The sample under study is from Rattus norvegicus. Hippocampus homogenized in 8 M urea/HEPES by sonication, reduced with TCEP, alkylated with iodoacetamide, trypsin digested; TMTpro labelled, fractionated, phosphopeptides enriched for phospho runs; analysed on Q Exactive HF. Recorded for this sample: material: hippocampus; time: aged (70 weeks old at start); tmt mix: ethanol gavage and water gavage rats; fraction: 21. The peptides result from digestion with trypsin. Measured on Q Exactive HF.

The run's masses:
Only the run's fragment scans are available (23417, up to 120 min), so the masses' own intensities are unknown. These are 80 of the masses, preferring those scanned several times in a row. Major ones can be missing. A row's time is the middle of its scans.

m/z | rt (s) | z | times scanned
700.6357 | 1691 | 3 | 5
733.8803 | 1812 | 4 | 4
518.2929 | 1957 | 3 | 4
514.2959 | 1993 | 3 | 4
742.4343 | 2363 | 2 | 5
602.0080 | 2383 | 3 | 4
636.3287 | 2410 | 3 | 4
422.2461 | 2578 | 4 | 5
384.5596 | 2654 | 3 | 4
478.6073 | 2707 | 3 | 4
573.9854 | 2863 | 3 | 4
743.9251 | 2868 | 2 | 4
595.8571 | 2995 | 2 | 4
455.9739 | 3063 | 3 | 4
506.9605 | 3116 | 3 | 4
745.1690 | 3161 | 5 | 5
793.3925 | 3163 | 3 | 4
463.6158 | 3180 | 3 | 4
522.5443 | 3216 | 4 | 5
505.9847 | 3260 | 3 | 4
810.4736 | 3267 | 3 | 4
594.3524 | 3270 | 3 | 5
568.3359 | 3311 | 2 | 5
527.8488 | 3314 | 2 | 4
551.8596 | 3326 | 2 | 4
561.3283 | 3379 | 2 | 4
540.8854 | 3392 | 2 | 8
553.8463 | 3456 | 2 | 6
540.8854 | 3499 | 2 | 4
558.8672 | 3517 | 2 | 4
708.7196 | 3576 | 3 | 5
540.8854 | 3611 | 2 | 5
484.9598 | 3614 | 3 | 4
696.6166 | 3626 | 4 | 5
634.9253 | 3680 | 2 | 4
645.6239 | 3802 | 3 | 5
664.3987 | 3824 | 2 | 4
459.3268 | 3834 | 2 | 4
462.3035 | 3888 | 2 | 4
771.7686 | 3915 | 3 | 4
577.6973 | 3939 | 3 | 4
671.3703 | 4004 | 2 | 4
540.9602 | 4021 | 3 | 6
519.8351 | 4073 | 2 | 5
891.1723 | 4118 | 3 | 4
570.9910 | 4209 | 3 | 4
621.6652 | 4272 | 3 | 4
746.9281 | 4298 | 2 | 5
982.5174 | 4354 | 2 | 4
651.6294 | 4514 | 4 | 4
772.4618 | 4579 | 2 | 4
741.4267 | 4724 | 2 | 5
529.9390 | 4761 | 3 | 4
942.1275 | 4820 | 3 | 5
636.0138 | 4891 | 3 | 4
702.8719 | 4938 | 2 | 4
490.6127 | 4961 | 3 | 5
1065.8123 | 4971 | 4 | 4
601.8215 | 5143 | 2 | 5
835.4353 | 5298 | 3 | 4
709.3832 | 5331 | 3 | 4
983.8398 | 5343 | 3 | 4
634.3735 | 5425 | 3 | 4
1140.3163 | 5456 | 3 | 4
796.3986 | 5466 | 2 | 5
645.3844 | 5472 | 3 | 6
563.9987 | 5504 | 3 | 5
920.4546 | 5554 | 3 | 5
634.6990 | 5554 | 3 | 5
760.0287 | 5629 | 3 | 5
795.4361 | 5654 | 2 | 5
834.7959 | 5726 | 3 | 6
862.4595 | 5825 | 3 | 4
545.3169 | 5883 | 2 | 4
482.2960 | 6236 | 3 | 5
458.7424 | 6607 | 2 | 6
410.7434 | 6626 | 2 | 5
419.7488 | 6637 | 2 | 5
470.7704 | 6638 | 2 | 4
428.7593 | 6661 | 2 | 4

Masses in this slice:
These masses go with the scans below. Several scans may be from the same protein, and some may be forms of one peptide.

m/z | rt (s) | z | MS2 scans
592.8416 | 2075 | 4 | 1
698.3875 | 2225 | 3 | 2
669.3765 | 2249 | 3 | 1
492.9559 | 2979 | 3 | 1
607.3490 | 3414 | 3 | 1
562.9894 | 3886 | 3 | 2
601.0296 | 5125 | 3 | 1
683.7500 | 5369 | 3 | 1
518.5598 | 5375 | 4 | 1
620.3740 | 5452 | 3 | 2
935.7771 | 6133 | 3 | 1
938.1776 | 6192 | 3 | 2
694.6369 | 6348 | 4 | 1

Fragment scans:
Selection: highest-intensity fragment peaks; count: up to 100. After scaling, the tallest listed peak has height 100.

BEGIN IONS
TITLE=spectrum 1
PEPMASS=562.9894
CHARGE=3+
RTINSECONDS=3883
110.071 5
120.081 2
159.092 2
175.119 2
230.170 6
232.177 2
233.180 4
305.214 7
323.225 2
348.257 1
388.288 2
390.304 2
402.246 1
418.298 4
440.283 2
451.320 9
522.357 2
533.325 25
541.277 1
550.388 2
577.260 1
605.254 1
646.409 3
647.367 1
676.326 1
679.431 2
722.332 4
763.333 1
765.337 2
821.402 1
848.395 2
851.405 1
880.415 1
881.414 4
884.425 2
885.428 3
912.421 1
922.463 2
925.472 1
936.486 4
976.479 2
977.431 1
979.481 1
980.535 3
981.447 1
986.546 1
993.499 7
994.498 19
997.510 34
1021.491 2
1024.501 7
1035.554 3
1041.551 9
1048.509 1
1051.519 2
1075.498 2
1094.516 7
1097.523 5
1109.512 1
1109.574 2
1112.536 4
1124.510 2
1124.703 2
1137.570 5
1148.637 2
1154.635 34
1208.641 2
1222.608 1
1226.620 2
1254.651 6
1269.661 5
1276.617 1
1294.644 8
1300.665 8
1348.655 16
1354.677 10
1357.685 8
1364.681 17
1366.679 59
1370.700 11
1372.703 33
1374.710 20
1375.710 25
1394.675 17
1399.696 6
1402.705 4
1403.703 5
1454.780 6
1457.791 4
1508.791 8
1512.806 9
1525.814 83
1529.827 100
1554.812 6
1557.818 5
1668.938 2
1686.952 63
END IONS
Peaks accounted for:
451.32: y(1) +K[TMTpro]
550.39: y(2) +V
679.43: y(3) +E
1041.55: y(6) +PNE[Cation:Na]
1154.64: y(7) +L
1269.66: y(8) +D
418.30: b(1) +[TMTpro]-I
533.33: b(2) +D
646.41: b(3) +L
1137.57: b(7)
390.30: a(1)
1109.57: a(7)
1686.95: precursor
305.21: cleaved tag
Interpretation: [TMTpro]-IDLPNEEVK[TMTpro] with a sodium ion in place of a proton (+21.982 Da); the site is not settled [possible]

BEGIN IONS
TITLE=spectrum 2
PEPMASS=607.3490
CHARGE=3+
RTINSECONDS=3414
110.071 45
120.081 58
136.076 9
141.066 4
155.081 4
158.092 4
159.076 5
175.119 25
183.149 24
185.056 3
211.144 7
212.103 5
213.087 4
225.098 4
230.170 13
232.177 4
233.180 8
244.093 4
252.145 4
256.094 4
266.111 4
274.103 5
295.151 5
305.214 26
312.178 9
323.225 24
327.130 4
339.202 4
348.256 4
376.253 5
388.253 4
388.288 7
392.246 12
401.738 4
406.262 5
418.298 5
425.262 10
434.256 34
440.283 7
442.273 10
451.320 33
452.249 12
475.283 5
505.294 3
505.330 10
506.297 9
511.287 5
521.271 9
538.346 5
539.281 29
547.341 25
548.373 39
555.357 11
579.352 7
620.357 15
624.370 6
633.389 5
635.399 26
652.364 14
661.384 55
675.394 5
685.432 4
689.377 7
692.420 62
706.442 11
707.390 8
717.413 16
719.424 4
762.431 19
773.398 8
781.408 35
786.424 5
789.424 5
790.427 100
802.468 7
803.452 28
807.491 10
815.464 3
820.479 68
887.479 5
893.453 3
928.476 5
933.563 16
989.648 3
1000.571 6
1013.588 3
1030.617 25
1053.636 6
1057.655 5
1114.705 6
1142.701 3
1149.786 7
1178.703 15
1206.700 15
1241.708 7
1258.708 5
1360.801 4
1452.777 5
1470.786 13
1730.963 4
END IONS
Peaks accounted for:
175.12: y(1) +R
312.18: y(2) +H
425.26: y(3) +L
538.35: y(4) +L
635.40: y(5) +P
692.42: y(6) +G
820.48: y(7) +Q
933.56: y(8) +I
1030.62: y(9) +P
434.26: b(1) +[TMTpro]-E
547.34: b(2) +L
661.38: b(3) +N
790.43: b(4) +E
887.48: b(5) +P
1000.57: b(6) +I
158.09: y(1)-NH3
295.15: y(2)-NH3
675.39: y(6)-NH3
803.45: y(7)-NH3
1013.59: y(9)-NH3
773.40: b(4)-NH3
406.26: a(1)
633.39: a(3)
762.43: a(4)
155.08: internal GP
183.15: internal PI-CO
211.14: internal PI
244.09: internal NE
339.20: internal PIQ
110.07: imm H
305.21: cleaved tag
Interpretation: [TMTpro]-ELNEPIQGPLLHR [confident]

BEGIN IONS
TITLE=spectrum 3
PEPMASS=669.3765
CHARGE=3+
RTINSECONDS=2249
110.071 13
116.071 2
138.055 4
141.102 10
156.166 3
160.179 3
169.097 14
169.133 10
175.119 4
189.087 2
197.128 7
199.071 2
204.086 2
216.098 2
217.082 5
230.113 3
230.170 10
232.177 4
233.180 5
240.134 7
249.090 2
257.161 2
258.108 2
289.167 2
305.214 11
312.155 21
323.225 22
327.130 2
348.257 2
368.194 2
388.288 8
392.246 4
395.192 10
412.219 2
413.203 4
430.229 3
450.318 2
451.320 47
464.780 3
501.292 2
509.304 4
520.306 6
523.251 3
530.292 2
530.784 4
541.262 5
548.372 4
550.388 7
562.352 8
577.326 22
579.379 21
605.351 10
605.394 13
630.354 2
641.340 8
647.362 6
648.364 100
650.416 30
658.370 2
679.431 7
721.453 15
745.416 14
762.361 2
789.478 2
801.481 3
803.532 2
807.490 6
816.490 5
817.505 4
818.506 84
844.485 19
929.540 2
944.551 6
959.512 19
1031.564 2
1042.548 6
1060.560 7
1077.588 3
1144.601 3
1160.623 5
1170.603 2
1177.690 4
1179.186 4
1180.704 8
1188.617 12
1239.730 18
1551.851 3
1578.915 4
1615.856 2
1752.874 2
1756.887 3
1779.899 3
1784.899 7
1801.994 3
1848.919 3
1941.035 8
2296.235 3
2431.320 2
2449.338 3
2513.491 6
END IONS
Peaks accounted for:
451.32: y(1) +K[TMTpro]
579.38: y(2) +Q
650.42: y(3) +A
721.45: y(4) +A
818.51: y(5) +P
392.25: b(1) +[TMTpro]-S
520.31: b(2) +Q
577.33: b(3) +G
648.36: b(4) +A
745.42: b(5) +P
844.49: b(6) +V
959.51: b(7) +D
1060.56: b(8) +T
1188.62: b(9) +Q
562.35: y(2)-NH3
801.48: y(5)-NH3
929.54: y(6)-NH3
630.35: b(4)-H2O
1042.55: b(8)-H2O
1170.60: b(9)-H2O
816.49: a(6)
1160.62: a(9)
141.10: internal AP-CO
169.10: internal AP
169.13: internal PV-CO
189.09: internal DT-CO
197.13: internal PV
199.07: internal DT-H2O
217.08: internal DT
230.11: internal TQ
240.13: internal PAA
312.16: internal PVD
368.19: internal QPAA
413.20: internal PVDT
541.26: internal PVDTQ
305.21: cleaved tag
Interpretation: [TMTpro]-SQGAPVDTQPAAQK[TMTpro] [confident]

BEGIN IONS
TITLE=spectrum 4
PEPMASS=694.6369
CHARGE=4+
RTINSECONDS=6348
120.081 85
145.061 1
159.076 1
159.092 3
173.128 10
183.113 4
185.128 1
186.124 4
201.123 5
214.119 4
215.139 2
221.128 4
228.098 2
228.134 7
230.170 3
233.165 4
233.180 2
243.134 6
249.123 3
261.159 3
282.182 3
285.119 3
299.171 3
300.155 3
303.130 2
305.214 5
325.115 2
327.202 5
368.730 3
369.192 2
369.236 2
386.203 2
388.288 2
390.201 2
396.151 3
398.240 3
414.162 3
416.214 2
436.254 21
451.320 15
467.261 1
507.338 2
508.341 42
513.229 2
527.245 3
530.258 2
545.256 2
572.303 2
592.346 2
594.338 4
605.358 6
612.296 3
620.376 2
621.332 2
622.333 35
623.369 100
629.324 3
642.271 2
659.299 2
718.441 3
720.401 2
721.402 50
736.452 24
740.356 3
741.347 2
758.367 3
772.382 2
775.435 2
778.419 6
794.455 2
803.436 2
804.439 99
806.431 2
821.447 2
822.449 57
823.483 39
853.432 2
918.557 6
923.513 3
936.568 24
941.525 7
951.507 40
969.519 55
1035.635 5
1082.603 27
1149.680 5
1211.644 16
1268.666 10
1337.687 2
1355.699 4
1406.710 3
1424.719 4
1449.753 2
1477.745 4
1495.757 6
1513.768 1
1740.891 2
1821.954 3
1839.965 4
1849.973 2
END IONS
Peaks accounted for:
451.32: y(1) +K[TMTpro]
508.34: y(2) +G
623.37: y(3) +N[Deamidated]
736.45: y(4) +L
368.73: y(4)^2
823.48: y(5) +S
936.57: y(6) +L
1035.64: y(7) +V
1149.68: y(8) +N
436.25: b(1) +[TMTpro]-M
622.33: b(2) +W
721.40: b(3) +V
822.45: b(4) +T
969.52: b(5) +F
1082.60: b(6) +L
1211.64: b(7) +E
1268.67: b(8) +G
1355.70: b(9) +S
1513.77: b(11) +SA
1740.89: b(13) +LN
1839.97: b(14) +V
605.36: y(3)-H2O
718.44: y(4)-H2O
918.56: y(6)-H2O
804.44: b(4)-H2O
951.51: b(5)-H2O
1337.69: b(9)-H2O
1424.72: b(10)-H2O
1495.76: b(11)-H2O
1821.95: b(14)-H2O
594.34: a(2)
794.46: a(4)
941.53: a(5)
145.06: internal GS
159.08: internal SA
173.13: internal VT-CO
183.11: internal VT-H2O
185.13: internal AL
186.12: internal NV-CO
201.12: internal VT
214.12: internal NV
215.14: internal LE-CO
221.13: internal TF-CO
228.13: internal LN
233.17: internal FL-CO
243.13: internal LE
249.12: internal TF
261.16: internal FL
299.17: internal ALN
300.16: internal LEG
303.13: internal GSSA
327.20: internal LNV
386.20: internal SALN
390.20: internal FLE
398.24: internal ALNV
120.08: imm F
159.09: imm W
305.21: cleaved tag
Interpretation: [TMTpro]-MWVTFLEGSSALNVLSLN[Deamidated]GK[TMTpro] [confident]

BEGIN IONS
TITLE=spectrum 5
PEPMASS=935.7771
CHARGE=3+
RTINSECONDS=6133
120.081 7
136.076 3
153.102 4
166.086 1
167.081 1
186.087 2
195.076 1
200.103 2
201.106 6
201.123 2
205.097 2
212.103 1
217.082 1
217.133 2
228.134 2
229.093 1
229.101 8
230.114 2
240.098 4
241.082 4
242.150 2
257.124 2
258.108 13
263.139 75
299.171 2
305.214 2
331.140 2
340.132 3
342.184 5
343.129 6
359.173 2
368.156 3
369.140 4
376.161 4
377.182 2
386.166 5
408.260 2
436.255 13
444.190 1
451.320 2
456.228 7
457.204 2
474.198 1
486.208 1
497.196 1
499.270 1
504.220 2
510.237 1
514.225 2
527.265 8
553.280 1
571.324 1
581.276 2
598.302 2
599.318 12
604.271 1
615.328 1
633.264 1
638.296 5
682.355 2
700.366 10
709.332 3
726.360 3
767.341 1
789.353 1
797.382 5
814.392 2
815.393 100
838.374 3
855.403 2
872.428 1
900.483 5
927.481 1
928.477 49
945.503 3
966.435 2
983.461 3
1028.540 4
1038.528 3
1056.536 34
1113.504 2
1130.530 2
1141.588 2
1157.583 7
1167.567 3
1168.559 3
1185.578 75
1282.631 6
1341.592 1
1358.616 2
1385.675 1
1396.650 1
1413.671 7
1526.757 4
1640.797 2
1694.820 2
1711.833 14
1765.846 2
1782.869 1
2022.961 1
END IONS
Peaks accounted for:
166.09: y(1) +F
263.14: y(2) +P
377.18: y(3) +N
638.30: y(6) +FGG
436.26: b(1) +[TMTpro]-M
599.32: b(2) +Y
700.37: b(3) +T
815.39: b(4) +D
928.48: b(5) +I
1056.54: b(6) +Q
1185.58: b(7) +E
1282.63: b(8) +P
1413.67: b(9) +M
1526.76: b(10) +L
1640.80: b(11) +N
1711.83: b(12) +A
1782.87: b(13) +A
359.17: y(3)-H2O
474.20: y(5)-NH3
682.36: b(3)-H2O
797.38: b(4)-H2O
1038.53: b(6)-H2O
1167.57: b(7)-H2O
1168.56: b(7)-NH3
1396.65: b(9)-NH3
1694.82: b(12)-NH3
1765.85: b(13)-NH3
2022.96: b(15)-NH3
408.26: a(1)
571.32: a(2)
900.48: a(5)
1028.54: a(6)
1157.58: a(7)
1385.68: a(9)
186.09: internal NA
200.10: internal AQ
201.11: internal PM-CO
205.10: internal FG
212.10: internal NP
217.08: internal TD
228.13: internal LN
229.09: internal GGN
229.10: internal PM
230.11: internal QE-CO
240.10: internal QE-H2O
242.15: internal IQ
257.12: internal NAA
258.11: internal QE
299.17: internal LNA
342.18: internal PML
368.16: internal QEQ-H2O
376.16: internal FGGN
386.17: internal QEQ
456.23: internal PMLN
457.20: internal AQEQ
527.27: internal PMLNA
598.30: internal PMLNAA
120.08: imm F
136.08: imm Y
305.21: cleaved tag
Interpretation: [TMTpro]-MYTDIQEPMLNAAQEQFGGNPF [confident]

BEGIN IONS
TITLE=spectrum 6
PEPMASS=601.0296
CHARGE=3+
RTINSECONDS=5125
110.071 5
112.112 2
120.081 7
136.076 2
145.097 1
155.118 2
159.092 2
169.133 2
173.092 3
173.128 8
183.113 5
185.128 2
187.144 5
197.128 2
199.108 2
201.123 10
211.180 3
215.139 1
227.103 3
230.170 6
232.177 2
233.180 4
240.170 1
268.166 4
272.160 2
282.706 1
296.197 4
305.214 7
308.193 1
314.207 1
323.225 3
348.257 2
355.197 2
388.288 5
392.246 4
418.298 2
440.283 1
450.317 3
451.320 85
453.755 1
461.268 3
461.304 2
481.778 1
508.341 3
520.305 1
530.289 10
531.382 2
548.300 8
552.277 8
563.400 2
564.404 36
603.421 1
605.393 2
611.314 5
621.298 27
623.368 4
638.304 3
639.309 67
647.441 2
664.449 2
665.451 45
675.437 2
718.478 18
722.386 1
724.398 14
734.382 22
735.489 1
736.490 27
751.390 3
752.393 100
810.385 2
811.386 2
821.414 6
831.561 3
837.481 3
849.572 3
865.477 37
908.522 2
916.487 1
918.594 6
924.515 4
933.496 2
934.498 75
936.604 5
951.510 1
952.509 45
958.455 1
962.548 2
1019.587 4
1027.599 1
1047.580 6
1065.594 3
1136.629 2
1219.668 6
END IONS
Peaks accounted for:
451.32: y(1) +K[TMTpro]
564.40: y(2) +I
282.71: y(2)^2
665.45: y(3) +T
736.49: y(4) +A
849.57: y(5) +L
936.60: y(6) +S
392.25: b(1) +[TMTpro]-S
552.28: b(2) +C[Carbamidomethyl]
639.31: b(3) +S
752.39: b(4) +L
865.48: b(5) +L
952.51: b(6) +S
1065.59: b(7) +L
1136.63: b(8) +A
647.44: y(3)-H2O
718.48: y(4)-H2O
831.56: y(5)-H2O
918.59: y(6)-H2O
621.30: b(3)-H2O
734.38: b(4)-H2O
934.50: b(6)-H2O
1047.58: b(7)-H2O
1219.67: b(9)-H2O
611.31: a(3)
724.40: a(4)
837.48: a(5)
924.52: a(6)
145.10: internal AT-CO
173.09: internal AT
173.13: internal SL-CO
183.11: internal SL-H2O
185.13: internal LA
187.14: internal TI-CO
197.13: internal TI-H2O
201.12: internal SL
215.14: internal TI
272.16: internal SLA
296.20: internal SLL-H2O
314.21: internal SLL
305.21: cleaved tag
Interpretation: [TMTpro]-SC[Carbamidomethyl]SLLSLATIK[TMTpro] [confident]

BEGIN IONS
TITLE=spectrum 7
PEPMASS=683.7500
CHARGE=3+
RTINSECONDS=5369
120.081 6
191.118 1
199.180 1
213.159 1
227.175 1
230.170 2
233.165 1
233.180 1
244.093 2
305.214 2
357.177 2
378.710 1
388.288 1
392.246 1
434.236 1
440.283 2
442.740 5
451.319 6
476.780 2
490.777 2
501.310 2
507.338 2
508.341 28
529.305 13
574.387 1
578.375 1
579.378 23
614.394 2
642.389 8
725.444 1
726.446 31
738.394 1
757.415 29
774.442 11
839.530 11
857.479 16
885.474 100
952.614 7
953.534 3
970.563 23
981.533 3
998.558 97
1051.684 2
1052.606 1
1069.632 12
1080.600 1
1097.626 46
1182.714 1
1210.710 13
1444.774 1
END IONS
Peaks accounted for:
451.32: y(1) +K[TMTpro]
508.34: y(2) +G
579.38: y(3) +A
726.45: y(4) +F
839.53: y(5) +I
952.61: y(6) +L
1051.68: y(7) +V
392.25: b(1) +[TMTpro]-S
529.31: b(2) +H
642.39: b(3) +I
757.42: b(4) +D
885.47: b(5) +Q
998.56: b(6) +L
1097.63: b(7) +V
1210.71: b(8) +L
434.24: b(5)-H2O^2
981.53: b(6)-NH3
490.78: b(6)-H2O^2
1080.60: b(7)-NH3
501.31: a(2)
614.39: a(3)
857.48: a(5)
970.56: a(6)
1069.63: a(7)
1182.71: a(8)
199.18: internal LI-CO
213.16: internal LV
227.18: internal LI
244.09: internal DQ
357.18: internal IDQ
120.08: imm F
305.21: cleaved tag
Interpretation: [TMTpro]-SHIDQLVLIFAGK[TMTpro] [confident]

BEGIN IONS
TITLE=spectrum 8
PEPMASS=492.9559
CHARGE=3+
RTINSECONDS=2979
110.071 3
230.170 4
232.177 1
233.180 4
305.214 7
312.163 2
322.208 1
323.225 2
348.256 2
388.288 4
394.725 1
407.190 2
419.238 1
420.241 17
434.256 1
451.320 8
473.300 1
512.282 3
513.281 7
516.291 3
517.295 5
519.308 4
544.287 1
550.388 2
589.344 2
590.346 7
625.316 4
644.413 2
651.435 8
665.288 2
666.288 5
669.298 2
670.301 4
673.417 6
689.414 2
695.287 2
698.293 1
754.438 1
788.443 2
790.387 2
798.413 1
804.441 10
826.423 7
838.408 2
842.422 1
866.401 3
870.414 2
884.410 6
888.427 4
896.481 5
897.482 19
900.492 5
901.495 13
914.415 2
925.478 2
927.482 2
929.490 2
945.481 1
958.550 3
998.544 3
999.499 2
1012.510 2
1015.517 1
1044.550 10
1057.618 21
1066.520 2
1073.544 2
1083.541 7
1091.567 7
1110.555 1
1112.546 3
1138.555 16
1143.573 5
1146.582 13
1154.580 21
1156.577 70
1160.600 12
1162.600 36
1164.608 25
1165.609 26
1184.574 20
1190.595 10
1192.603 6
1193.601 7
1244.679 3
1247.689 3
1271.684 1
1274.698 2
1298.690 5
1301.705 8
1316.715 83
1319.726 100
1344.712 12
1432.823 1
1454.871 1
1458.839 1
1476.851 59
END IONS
Peaks accounted for:
451.32: y(1) +K[TMTpro]
550.39: y(2) +V
651.44: y(3) +T
788.44: y(4) +D[Cation:Na]
394.73: y(4)^2
958.55: y(6) +AV
1057.62: y(7) +V
420.24: b(1) +[TMTpro]-D
519.31: b(2) +V
590.35: b(3) +A
689.41: b(4) +V
826.42: b(5) +D[Cation:Na]
1476.85: precursor
305.21: cleaved tag
Interpretation: [TMTpro]-DVAVDTVK[TMTpro] and a sodium ion in place of a proton (+21.982 Da), position not fixed by the fragments [possible]

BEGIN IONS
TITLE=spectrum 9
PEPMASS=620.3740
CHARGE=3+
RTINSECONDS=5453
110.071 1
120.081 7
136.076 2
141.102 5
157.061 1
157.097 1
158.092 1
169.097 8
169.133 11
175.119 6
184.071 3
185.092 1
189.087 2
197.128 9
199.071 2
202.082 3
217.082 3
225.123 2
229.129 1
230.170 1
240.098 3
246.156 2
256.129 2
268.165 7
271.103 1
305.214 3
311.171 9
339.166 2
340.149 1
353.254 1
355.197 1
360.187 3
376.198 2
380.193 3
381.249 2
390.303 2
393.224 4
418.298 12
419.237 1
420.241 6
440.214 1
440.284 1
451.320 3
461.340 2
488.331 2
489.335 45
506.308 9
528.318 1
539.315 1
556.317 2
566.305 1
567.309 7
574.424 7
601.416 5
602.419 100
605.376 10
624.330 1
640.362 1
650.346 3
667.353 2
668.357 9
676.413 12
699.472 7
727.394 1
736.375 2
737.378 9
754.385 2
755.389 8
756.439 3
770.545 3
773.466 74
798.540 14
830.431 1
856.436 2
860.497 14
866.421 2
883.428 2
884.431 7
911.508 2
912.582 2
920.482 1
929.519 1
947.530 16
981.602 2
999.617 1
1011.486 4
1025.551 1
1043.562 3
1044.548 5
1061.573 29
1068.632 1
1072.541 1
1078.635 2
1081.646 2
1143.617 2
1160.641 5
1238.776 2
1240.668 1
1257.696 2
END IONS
Peaks accounted for:
175.12: y(1) +R
246.16: y(2) +A
393.22: y(3) +F
506.31: y(4) +I
605.38: y(5) +V
676.41: y(6) +A
773.47: y(7) +P
860.50: y(8) +S
947.53: y(9) +S
1061.57: y(10) +N
1160.64: y(11) +V
1257.70: y(12) +P
418.30: b(1) +[TMTpro]-L
489.34: b(2) +A
602.42: b(3) +L
699.47: b(4) +P
798.54: b(5) +V
912.58: b(6) +N
999.62: b(7) +S
158.09: y(1)-NH3
229.13: y(2)-NH3
376.20: y(3)-NH3
756.44: y(7)-NH3
929.52: y(9)-H2O
1043.56: y(10)-H2O
1044.55: y(10)-NH3
1143.62: y(11)-NH3
1240.67: y(12)-NH3
981.60: b(7)-H2O
1068.63: b(8)-H2O
390.30: a(1)
461.34: a(2)
574.42: a(3)
770.55: a(5)
141.10: internal PA-CO
157.10: internal SP-CO
169.10: internal PA
169.13: internal PV-CO
184.07: internal NS-H2O
185.09: internal SP
197.13: internal PV
202.08: internal NS
256.13: internal SPA
268.17: internal PAV
311.17: internal PVN
355.20: internal SPAV
381.25: internal ALPV
528.32: internal PAVIF
120.08: imm F
305.21: cleaved tag
Interpretation: [TMTpro]-LALPVNSSPAVIFAR [confident]

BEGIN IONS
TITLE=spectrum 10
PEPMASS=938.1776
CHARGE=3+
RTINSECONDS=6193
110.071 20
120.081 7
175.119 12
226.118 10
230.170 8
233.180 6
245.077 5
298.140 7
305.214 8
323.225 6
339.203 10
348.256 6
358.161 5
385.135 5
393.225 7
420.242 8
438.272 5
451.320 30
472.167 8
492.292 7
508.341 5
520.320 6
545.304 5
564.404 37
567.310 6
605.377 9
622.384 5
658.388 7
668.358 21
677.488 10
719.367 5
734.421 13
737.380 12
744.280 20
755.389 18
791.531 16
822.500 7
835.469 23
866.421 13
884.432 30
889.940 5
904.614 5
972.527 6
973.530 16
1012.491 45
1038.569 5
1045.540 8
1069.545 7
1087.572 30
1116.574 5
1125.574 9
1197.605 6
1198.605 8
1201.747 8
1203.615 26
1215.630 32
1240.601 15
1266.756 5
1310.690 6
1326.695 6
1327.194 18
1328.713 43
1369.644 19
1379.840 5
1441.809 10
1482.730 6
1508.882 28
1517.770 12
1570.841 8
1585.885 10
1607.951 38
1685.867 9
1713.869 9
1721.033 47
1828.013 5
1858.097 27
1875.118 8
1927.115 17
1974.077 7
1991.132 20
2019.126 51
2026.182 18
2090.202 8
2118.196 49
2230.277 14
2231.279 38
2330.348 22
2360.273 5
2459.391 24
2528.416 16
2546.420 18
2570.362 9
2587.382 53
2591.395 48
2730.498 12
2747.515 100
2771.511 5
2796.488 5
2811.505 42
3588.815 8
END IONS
Peaks accounted for: nothing assigned
Interpretation: no reliable match

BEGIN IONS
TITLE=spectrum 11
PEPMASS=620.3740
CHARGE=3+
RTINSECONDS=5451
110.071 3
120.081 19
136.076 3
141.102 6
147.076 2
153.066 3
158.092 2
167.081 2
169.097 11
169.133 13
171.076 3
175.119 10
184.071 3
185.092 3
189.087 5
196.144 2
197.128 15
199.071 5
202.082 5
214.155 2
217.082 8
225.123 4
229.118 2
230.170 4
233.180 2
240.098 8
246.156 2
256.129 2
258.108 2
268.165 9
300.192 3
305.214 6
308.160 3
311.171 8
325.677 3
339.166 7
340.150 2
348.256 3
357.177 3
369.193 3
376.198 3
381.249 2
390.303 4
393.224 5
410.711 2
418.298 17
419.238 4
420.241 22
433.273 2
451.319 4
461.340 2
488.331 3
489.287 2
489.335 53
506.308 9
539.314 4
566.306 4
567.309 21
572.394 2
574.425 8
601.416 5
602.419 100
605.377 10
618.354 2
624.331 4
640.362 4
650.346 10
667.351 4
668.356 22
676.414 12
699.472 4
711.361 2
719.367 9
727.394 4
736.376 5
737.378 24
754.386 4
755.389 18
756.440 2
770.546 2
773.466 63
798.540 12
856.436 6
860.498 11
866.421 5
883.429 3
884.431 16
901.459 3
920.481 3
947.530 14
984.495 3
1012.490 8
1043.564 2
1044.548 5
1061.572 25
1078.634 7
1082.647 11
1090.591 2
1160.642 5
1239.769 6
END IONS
Same precursor as scan 9 and at about the same time. Shared peaks include that scan's y(4), y(5), y(6), y(7), y(8), y(9), y(10) and y(11).
Peaks accounted for:
175.12: y(1) +R
246.16: y(2) +A
393.22: y(3) +F
506.31: y(4) +I
605.38: y(5) +V
676.41: y(6) +A
773.47: y(7) +P
860.50: y(8) +S
947.53: y(9) +S
1061.57: y(10) +N
1160.64: y(11) +V
418.30: b(1) +[TMTpro]-L
489.34: b(2) +A
602.42: b(3) +L
699.47: b(4) +P
798.54: b(5) +V
158.09: y(1)-NH3
376.20: y(3)-NH3
489.29: y(4)-NH3
756.44: y(7)-NH3
1043.56: y(10)-H2O
1044.55: y(10)-NH3
390.30: a(1)
461.34: a(2)
574.43: a(3)
770.55: a(5)
141.10: internal PA-CO
167.08: internal SP-H2O
169.10: internal PA
169.13: internal PV-CO
184.07: internal NS-H2O
185.09: internal SP
197.13: internal PV
202.08: internal NS
256.13: internal SPA
268.17: internal PAV
311.17: internal PVN
381.25: internal ALPV
120.08: imm F
305.21: cleaved tag
Interpretation: [TMTpro]-LALPVNSSPAVIFAR [confident]

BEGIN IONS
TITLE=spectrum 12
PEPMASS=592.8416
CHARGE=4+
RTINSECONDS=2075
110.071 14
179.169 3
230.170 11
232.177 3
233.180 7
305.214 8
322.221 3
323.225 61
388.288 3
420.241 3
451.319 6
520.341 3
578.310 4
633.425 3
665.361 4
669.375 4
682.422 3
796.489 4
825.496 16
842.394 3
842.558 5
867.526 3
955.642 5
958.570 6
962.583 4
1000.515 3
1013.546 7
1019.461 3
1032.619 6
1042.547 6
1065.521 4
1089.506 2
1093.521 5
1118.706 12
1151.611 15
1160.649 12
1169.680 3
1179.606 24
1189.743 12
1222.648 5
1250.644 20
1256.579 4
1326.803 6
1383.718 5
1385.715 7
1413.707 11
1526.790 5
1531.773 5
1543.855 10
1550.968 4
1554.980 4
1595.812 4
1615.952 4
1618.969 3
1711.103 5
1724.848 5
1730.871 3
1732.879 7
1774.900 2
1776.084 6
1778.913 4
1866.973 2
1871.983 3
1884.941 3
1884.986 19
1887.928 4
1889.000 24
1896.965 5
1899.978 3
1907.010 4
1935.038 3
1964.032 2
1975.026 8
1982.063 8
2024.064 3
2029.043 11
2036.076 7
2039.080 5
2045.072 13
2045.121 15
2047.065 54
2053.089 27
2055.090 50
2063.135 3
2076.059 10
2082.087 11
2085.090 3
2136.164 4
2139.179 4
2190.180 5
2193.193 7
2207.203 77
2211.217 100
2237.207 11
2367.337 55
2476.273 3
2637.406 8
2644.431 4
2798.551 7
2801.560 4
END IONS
Peaks accounted for: nothing assigned
Interpretation: unidentified

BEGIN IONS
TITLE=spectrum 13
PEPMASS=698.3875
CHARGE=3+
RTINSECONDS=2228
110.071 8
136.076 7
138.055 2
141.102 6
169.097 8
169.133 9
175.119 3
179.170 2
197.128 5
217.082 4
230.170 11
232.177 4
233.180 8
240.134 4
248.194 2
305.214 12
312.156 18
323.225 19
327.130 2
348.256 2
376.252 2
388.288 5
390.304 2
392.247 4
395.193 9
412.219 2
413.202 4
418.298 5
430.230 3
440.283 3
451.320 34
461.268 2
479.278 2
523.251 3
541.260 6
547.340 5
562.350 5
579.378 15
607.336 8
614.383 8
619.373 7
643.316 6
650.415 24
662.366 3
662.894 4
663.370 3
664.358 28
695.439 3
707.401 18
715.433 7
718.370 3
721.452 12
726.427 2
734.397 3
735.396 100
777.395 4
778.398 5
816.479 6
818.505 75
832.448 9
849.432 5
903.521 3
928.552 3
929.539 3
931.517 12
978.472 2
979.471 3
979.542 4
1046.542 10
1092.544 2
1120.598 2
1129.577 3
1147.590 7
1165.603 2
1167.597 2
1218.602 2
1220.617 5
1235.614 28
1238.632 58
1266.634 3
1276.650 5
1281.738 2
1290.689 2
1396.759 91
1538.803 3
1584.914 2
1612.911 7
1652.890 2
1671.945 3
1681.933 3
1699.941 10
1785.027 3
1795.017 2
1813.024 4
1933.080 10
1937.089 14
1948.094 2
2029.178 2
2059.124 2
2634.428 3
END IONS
Compared with scan 3, the neutral mass is about 87.03 Da heavier. The peaks in common include scan 3's b(1), y(1), y(2), y(3), y(4) and y(5). Moved by the same mass: that scan's b(2) to 607.34 (b(3) here), b(3) to 664.36 (b(4) here), b(4) to 735.40 (b(5) here), b(5) to 832.45 (b(6) here), b(6) to 931.52 (b(7) here).
Peaks accounted for:
451.32: y(1) +K[TMTpro]
579.38: y(2) +Q
650.42: y(3) +A
721.45: y(4) +A
818.51: y(5) +P
392.25: b(1) +[TMTpro]-S
479.28: b(2) +S
607.34: b(3) +Q
664.36: b(4) +G
735.40: b(5) +A
832.45: b(6) +P
931.52: b(7) +V
1046.54: b(8) +D
1147.59: b(9) +T
562.35: y(2)-NH3
929.54: y(6)-NH3
461.27: b(2)-H2O
718.37: b(5)-NH3
1129.58: b(9)-H2O
707.40: a(5)
903.52: a(7)
240.13: internal PAA
312.16: internal PVD
413.20: internal PVDT
541.26: internal PVDTQ
305.21: cleaved tag
Interpretation: [TMTpro]-SSQGAPVDTQPAAQK[TMTpro] [confident]

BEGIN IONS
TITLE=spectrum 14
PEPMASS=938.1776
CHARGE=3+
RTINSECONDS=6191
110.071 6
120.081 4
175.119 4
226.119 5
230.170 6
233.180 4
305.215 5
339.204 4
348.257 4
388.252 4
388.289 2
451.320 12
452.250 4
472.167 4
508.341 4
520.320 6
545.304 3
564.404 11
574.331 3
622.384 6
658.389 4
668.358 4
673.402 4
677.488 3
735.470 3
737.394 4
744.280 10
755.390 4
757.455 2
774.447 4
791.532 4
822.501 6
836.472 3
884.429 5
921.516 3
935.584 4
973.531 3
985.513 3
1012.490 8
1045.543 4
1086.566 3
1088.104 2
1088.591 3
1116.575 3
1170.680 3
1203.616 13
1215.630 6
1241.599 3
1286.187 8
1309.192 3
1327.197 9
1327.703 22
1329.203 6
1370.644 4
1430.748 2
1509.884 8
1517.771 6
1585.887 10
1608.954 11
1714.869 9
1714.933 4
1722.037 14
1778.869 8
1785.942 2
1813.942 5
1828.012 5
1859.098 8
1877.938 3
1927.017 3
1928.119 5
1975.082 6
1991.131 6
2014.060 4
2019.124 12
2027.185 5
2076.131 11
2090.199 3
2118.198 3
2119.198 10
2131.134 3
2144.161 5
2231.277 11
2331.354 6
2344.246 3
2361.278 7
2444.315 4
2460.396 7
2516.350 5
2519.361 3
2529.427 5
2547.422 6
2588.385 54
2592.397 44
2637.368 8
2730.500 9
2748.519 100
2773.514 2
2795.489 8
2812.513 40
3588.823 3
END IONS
Peaks accounted for: nothing assigned
Interpretation: unknown

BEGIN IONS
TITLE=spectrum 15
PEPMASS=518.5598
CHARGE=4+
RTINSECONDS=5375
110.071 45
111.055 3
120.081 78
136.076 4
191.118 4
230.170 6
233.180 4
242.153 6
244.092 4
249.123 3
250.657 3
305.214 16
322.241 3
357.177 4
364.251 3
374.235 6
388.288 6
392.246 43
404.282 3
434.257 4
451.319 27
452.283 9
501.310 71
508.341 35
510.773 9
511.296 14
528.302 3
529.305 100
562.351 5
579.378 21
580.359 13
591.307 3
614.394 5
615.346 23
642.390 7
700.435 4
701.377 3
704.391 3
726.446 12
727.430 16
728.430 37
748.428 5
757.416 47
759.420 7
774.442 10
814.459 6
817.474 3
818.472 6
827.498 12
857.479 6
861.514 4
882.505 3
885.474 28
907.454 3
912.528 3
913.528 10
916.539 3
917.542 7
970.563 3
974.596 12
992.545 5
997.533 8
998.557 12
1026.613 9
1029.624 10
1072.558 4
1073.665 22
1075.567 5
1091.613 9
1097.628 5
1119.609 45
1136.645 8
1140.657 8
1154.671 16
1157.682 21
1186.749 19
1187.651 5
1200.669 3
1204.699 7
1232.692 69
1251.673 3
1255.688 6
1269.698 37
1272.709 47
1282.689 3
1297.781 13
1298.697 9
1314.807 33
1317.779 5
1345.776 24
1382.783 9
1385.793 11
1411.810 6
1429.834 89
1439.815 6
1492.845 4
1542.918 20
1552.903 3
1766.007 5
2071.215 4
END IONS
Peaks accounted for: nothing assigned
Interpretation: unknown

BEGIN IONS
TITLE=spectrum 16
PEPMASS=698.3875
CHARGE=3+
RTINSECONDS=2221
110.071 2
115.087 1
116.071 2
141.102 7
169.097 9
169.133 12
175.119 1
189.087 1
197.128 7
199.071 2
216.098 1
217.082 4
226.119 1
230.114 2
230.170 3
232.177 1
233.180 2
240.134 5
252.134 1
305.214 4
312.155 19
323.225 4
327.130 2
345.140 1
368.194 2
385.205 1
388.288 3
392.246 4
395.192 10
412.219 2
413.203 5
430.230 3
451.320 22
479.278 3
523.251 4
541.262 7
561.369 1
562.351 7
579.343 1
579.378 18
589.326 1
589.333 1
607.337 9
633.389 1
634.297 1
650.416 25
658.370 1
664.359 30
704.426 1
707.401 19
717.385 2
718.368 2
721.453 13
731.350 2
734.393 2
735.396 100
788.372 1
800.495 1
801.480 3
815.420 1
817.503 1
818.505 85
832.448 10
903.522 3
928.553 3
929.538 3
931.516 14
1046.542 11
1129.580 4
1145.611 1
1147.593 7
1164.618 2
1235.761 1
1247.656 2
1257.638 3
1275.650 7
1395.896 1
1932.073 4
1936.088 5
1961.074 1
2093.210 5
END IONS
Same precursor as scan 13 and at about the same time. Recurring here: scan 13's b(7), b(8), b(9), y(1), y(2), y(3), y(4) and y(5).
Peaks accounted for:
451.32: y(1) +K[TMTpro]
579.38: y(2) +Q
650.42: y(3) +A
721.45: y(4) +A
818.51: y(5) +P
392.25: b(1) +[TMTpro]-S
479.28: b(2) +S
607.34: b(3) +Q
664.36: b(4) +G
735.40: b(5) +A
832.45: b(6) +P
931.52: b(7) +V
1046.54: b(8) +D
1147.59: b(9) +T
1275.65: b(10) +Q
561.37: y(2)-H2O
562.35: y(2)-NH3
633.39: y(3)-NH3
704.43: y(4)-NH3
801.48: y(5)-NH3
929.54: y(6)-NH3
1145.61: y(8)-NH3
589.33: b(3)-H2O
717.39: b(5)-H2O
718.37: b(5)-NH3
815.42: b(6)-NH3
1129.58: b(9)-H2O
1257.64: b(10)-H2O
579.34: a(3)
707.40: a(5)
903.52: a(7)
1247.66: a(10)
141.10: internal AP-CO
169.10: internal AP
169.13: internal PV-CO
189.09: internal DT-CO
197.13: internal PV
199.07: internal DT-H2O
216.10: internal SQ
217.08: internal DT
226.12: internal QP
230.11: internal TQ
240.13: internal PAA
312.16: internal PVD
327.13: internal DTQ-H2O
345.14: internal DTQ
368.19: internal QPAA
413.20: internal PVDT
541.26: internal PVDTQ
305.21: cleaved tag
Interpretation: [TMTpro]-SSQGAPVDTQPAAQK[TMTpro] [confident]

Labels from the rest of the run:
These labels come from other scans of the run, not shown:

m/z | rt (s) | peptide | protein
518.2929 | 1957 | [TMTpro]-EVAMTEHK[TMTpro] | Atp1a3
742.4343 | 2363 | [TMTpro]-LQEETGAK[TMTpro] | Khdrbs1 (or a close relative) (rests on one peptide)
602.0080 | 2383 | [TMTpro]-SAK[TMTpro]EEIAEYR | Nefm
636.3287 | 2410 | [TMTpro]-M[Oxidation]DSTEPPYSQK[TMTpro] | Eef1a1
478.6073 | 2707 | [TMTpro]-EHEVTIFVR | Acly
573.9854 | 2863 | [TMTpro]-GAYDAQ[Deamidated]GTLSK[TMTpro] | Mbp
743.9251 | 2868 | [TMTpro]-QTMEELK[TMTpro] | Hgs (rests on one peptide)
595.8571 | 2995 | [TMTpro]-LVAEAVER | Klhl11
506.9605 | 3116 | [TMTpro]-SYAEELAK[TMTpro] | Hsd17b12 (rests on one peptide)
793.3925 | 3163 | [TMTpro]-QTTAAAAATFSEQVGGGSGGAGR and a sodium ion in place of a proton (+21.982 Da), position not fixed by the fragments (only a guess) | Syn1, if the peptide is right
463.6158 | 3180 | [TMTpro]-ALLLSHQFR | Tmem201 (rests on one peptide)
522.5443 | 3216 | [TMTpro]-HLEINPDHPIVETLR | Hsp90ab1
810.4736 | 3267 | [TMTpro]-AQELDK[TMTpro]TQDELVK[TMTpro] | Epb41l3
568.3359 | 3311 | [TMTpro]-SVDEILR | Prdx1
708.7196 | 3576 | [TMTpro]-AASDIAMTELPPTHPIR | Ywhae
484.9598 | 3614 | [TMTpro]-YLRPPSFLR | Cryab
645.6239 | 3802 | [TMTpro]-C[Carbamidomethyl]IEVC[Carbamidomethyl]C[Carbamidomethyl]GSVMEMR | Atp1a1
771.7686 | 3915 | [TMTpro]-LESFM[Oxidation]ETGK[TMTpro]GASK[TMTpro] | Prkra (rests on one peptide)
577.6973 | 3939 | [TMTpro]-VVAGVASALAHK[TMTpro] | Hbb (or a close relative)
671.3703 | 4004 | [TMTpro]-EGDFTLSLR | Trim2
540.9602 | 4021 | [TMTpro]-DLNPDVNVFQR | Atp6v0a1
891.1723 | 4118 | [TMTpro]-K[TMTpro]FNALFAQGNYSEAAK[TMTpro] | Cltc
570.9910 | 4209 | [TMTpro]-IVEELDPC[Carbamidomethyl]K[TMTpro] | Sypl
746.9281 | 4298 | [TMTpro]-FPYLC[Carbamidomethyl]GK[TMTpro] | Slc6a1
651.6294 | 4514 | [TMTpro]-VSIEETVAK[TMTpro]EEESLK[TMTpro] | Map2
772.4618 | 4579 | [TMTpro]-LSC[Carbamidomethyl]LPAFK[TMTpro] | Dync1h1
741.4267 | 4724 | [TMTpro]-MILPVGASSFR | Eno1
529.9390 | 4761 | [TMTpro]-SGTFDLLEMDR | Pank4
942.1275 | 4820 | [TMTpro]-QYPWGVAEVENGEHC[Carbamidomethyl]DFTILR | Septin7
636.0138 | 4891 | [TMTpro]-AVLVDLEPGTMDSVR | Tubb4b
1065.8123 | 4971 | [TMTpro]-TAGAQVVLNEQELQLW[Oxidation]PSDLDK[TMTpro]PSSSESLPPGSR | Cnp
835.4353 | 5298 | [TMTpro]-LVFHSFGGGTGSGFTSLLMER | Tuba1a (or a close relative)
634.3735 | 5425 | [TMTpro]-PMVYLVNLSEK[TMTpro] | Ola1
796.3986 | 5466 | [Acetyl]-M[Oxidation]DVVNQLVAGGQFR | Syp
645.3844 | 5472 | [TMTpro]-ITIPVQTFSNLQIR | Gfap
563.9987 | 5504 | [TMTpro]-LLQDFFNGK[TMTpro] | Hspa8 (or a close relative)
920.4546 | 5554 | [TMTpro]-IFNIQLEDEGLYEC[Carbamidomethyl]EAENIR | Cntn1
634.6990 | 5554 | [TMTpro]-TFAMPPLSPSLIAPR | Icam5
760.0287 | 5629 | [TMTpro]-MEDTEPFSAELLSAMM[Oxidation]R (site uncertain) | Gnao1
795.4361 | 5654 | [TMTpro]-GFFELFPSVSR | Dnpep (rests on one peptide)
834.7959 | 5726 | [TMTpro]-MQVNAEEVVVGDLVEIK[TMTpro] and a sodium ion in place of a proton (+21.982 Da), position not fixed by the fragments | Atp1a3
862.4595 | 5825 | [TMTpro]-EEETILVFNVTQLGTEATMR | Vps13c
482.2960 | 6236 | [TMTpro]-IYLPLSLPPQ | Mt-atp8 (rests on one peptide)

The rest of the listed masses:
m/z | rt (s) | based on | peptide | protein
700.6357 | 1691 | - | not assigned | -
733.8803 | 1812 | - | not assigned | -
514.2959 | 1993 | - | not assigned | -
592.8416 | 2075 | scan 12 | not assigned | -
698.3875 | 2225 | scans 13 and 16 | [TMTpro]-SSQGAPVDTQPAAQK[TMTpro] | Synj1
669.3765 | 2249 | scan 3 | [TMTpro]-SQGAPVDTQPAAQK[TMTpro] | Synj1
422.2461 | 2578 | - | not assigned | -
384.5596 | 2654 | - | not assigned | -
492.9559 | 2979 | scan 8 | [TMTpro]-DVAVDTVK[TMTpro] + a sodium ion in place of a proton (+21.982 Da) (site open) (only a guess) | Synj1, if the peptide is right
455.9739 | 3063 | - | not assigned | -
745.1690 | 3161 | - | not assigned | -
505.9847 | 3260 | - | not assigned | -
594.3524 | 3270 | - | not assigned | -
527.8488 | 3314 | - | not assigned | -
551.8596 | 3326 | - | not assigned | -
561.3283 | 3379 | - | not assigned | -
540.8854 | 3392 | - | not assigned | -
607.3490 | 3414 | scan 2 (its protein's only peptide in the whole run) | [TMTpro]-ELNEPIQGPLLHR | Vwa5al1 (rests on one peptide)
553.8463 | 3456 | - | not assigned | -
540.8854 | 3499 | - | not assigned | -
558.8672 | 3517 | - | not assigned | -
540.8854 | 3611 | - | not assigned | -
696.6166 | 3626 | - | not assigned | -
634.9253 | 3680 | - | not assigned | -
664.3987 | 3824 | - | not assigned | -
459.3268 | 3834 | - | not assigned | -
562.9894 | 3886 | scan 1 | [TMTpro]-IDLPNEEVK[TMTpro] plus a sodium ion in place of a proton (+21.982 Da), site not determined (only a guess) | Synj1, if the peptide is right
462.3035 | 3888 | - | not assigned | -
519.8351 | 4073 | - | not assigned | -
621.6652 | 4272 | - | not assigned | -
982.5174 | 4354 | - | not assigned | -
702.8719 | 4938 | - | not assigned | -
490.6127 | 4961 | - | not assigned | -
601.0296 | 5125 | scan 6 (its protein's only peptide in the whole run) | [TMTpro]-SC[Carbamidomethyl]SLLSLATIK[TMTpro] | Lrsam1 (rests on one peptide)
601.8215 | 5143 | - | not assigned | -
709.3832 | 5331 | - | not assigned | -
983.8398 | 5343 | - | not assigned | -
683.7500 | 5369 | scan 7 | [TMTpro]-SHIDQLVLIFAGK[TMTpro] | Ubqln1
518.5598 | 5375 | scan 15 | not assigned | -
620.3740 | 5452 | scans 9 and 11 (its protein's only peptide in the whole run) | [TMTpro]-LALPVNSSPAVIFAR | Chat (rests on one peptide)
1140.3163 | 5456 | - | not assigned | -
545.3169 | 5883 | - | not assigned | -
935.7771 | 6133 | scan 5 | [TMTpro]-MYTDIQEPMLNAAQEQFGGNPF | Ubqln1
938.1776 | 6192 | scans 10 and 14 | not assigned | -
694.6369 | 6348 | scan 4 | [TMTpro]-MWVTFLEGSSALNVLSLN[Deamidated]GK[TMTpro] | Synj1
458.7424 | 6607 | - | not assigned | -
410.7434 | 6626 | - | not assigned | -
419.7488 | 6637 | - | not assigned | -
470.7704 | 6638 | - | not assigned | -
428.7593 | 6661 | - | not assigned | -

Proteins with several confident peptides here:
- Scans 3, 4, 13 and 16: 3 peptides of Synaptojanin-1 (Synj1, Q62910). These scans cover residues 938-957 and 1080-1094 of its 1574 residues. Scans 1 and 8 may belong here too.
- Scans 5 and 7: 2 peptides of Ubiquilin-1 (Ubqln1, Q9JJP9). These scans cover residues 62-74 and 266-287 of its 582 residues.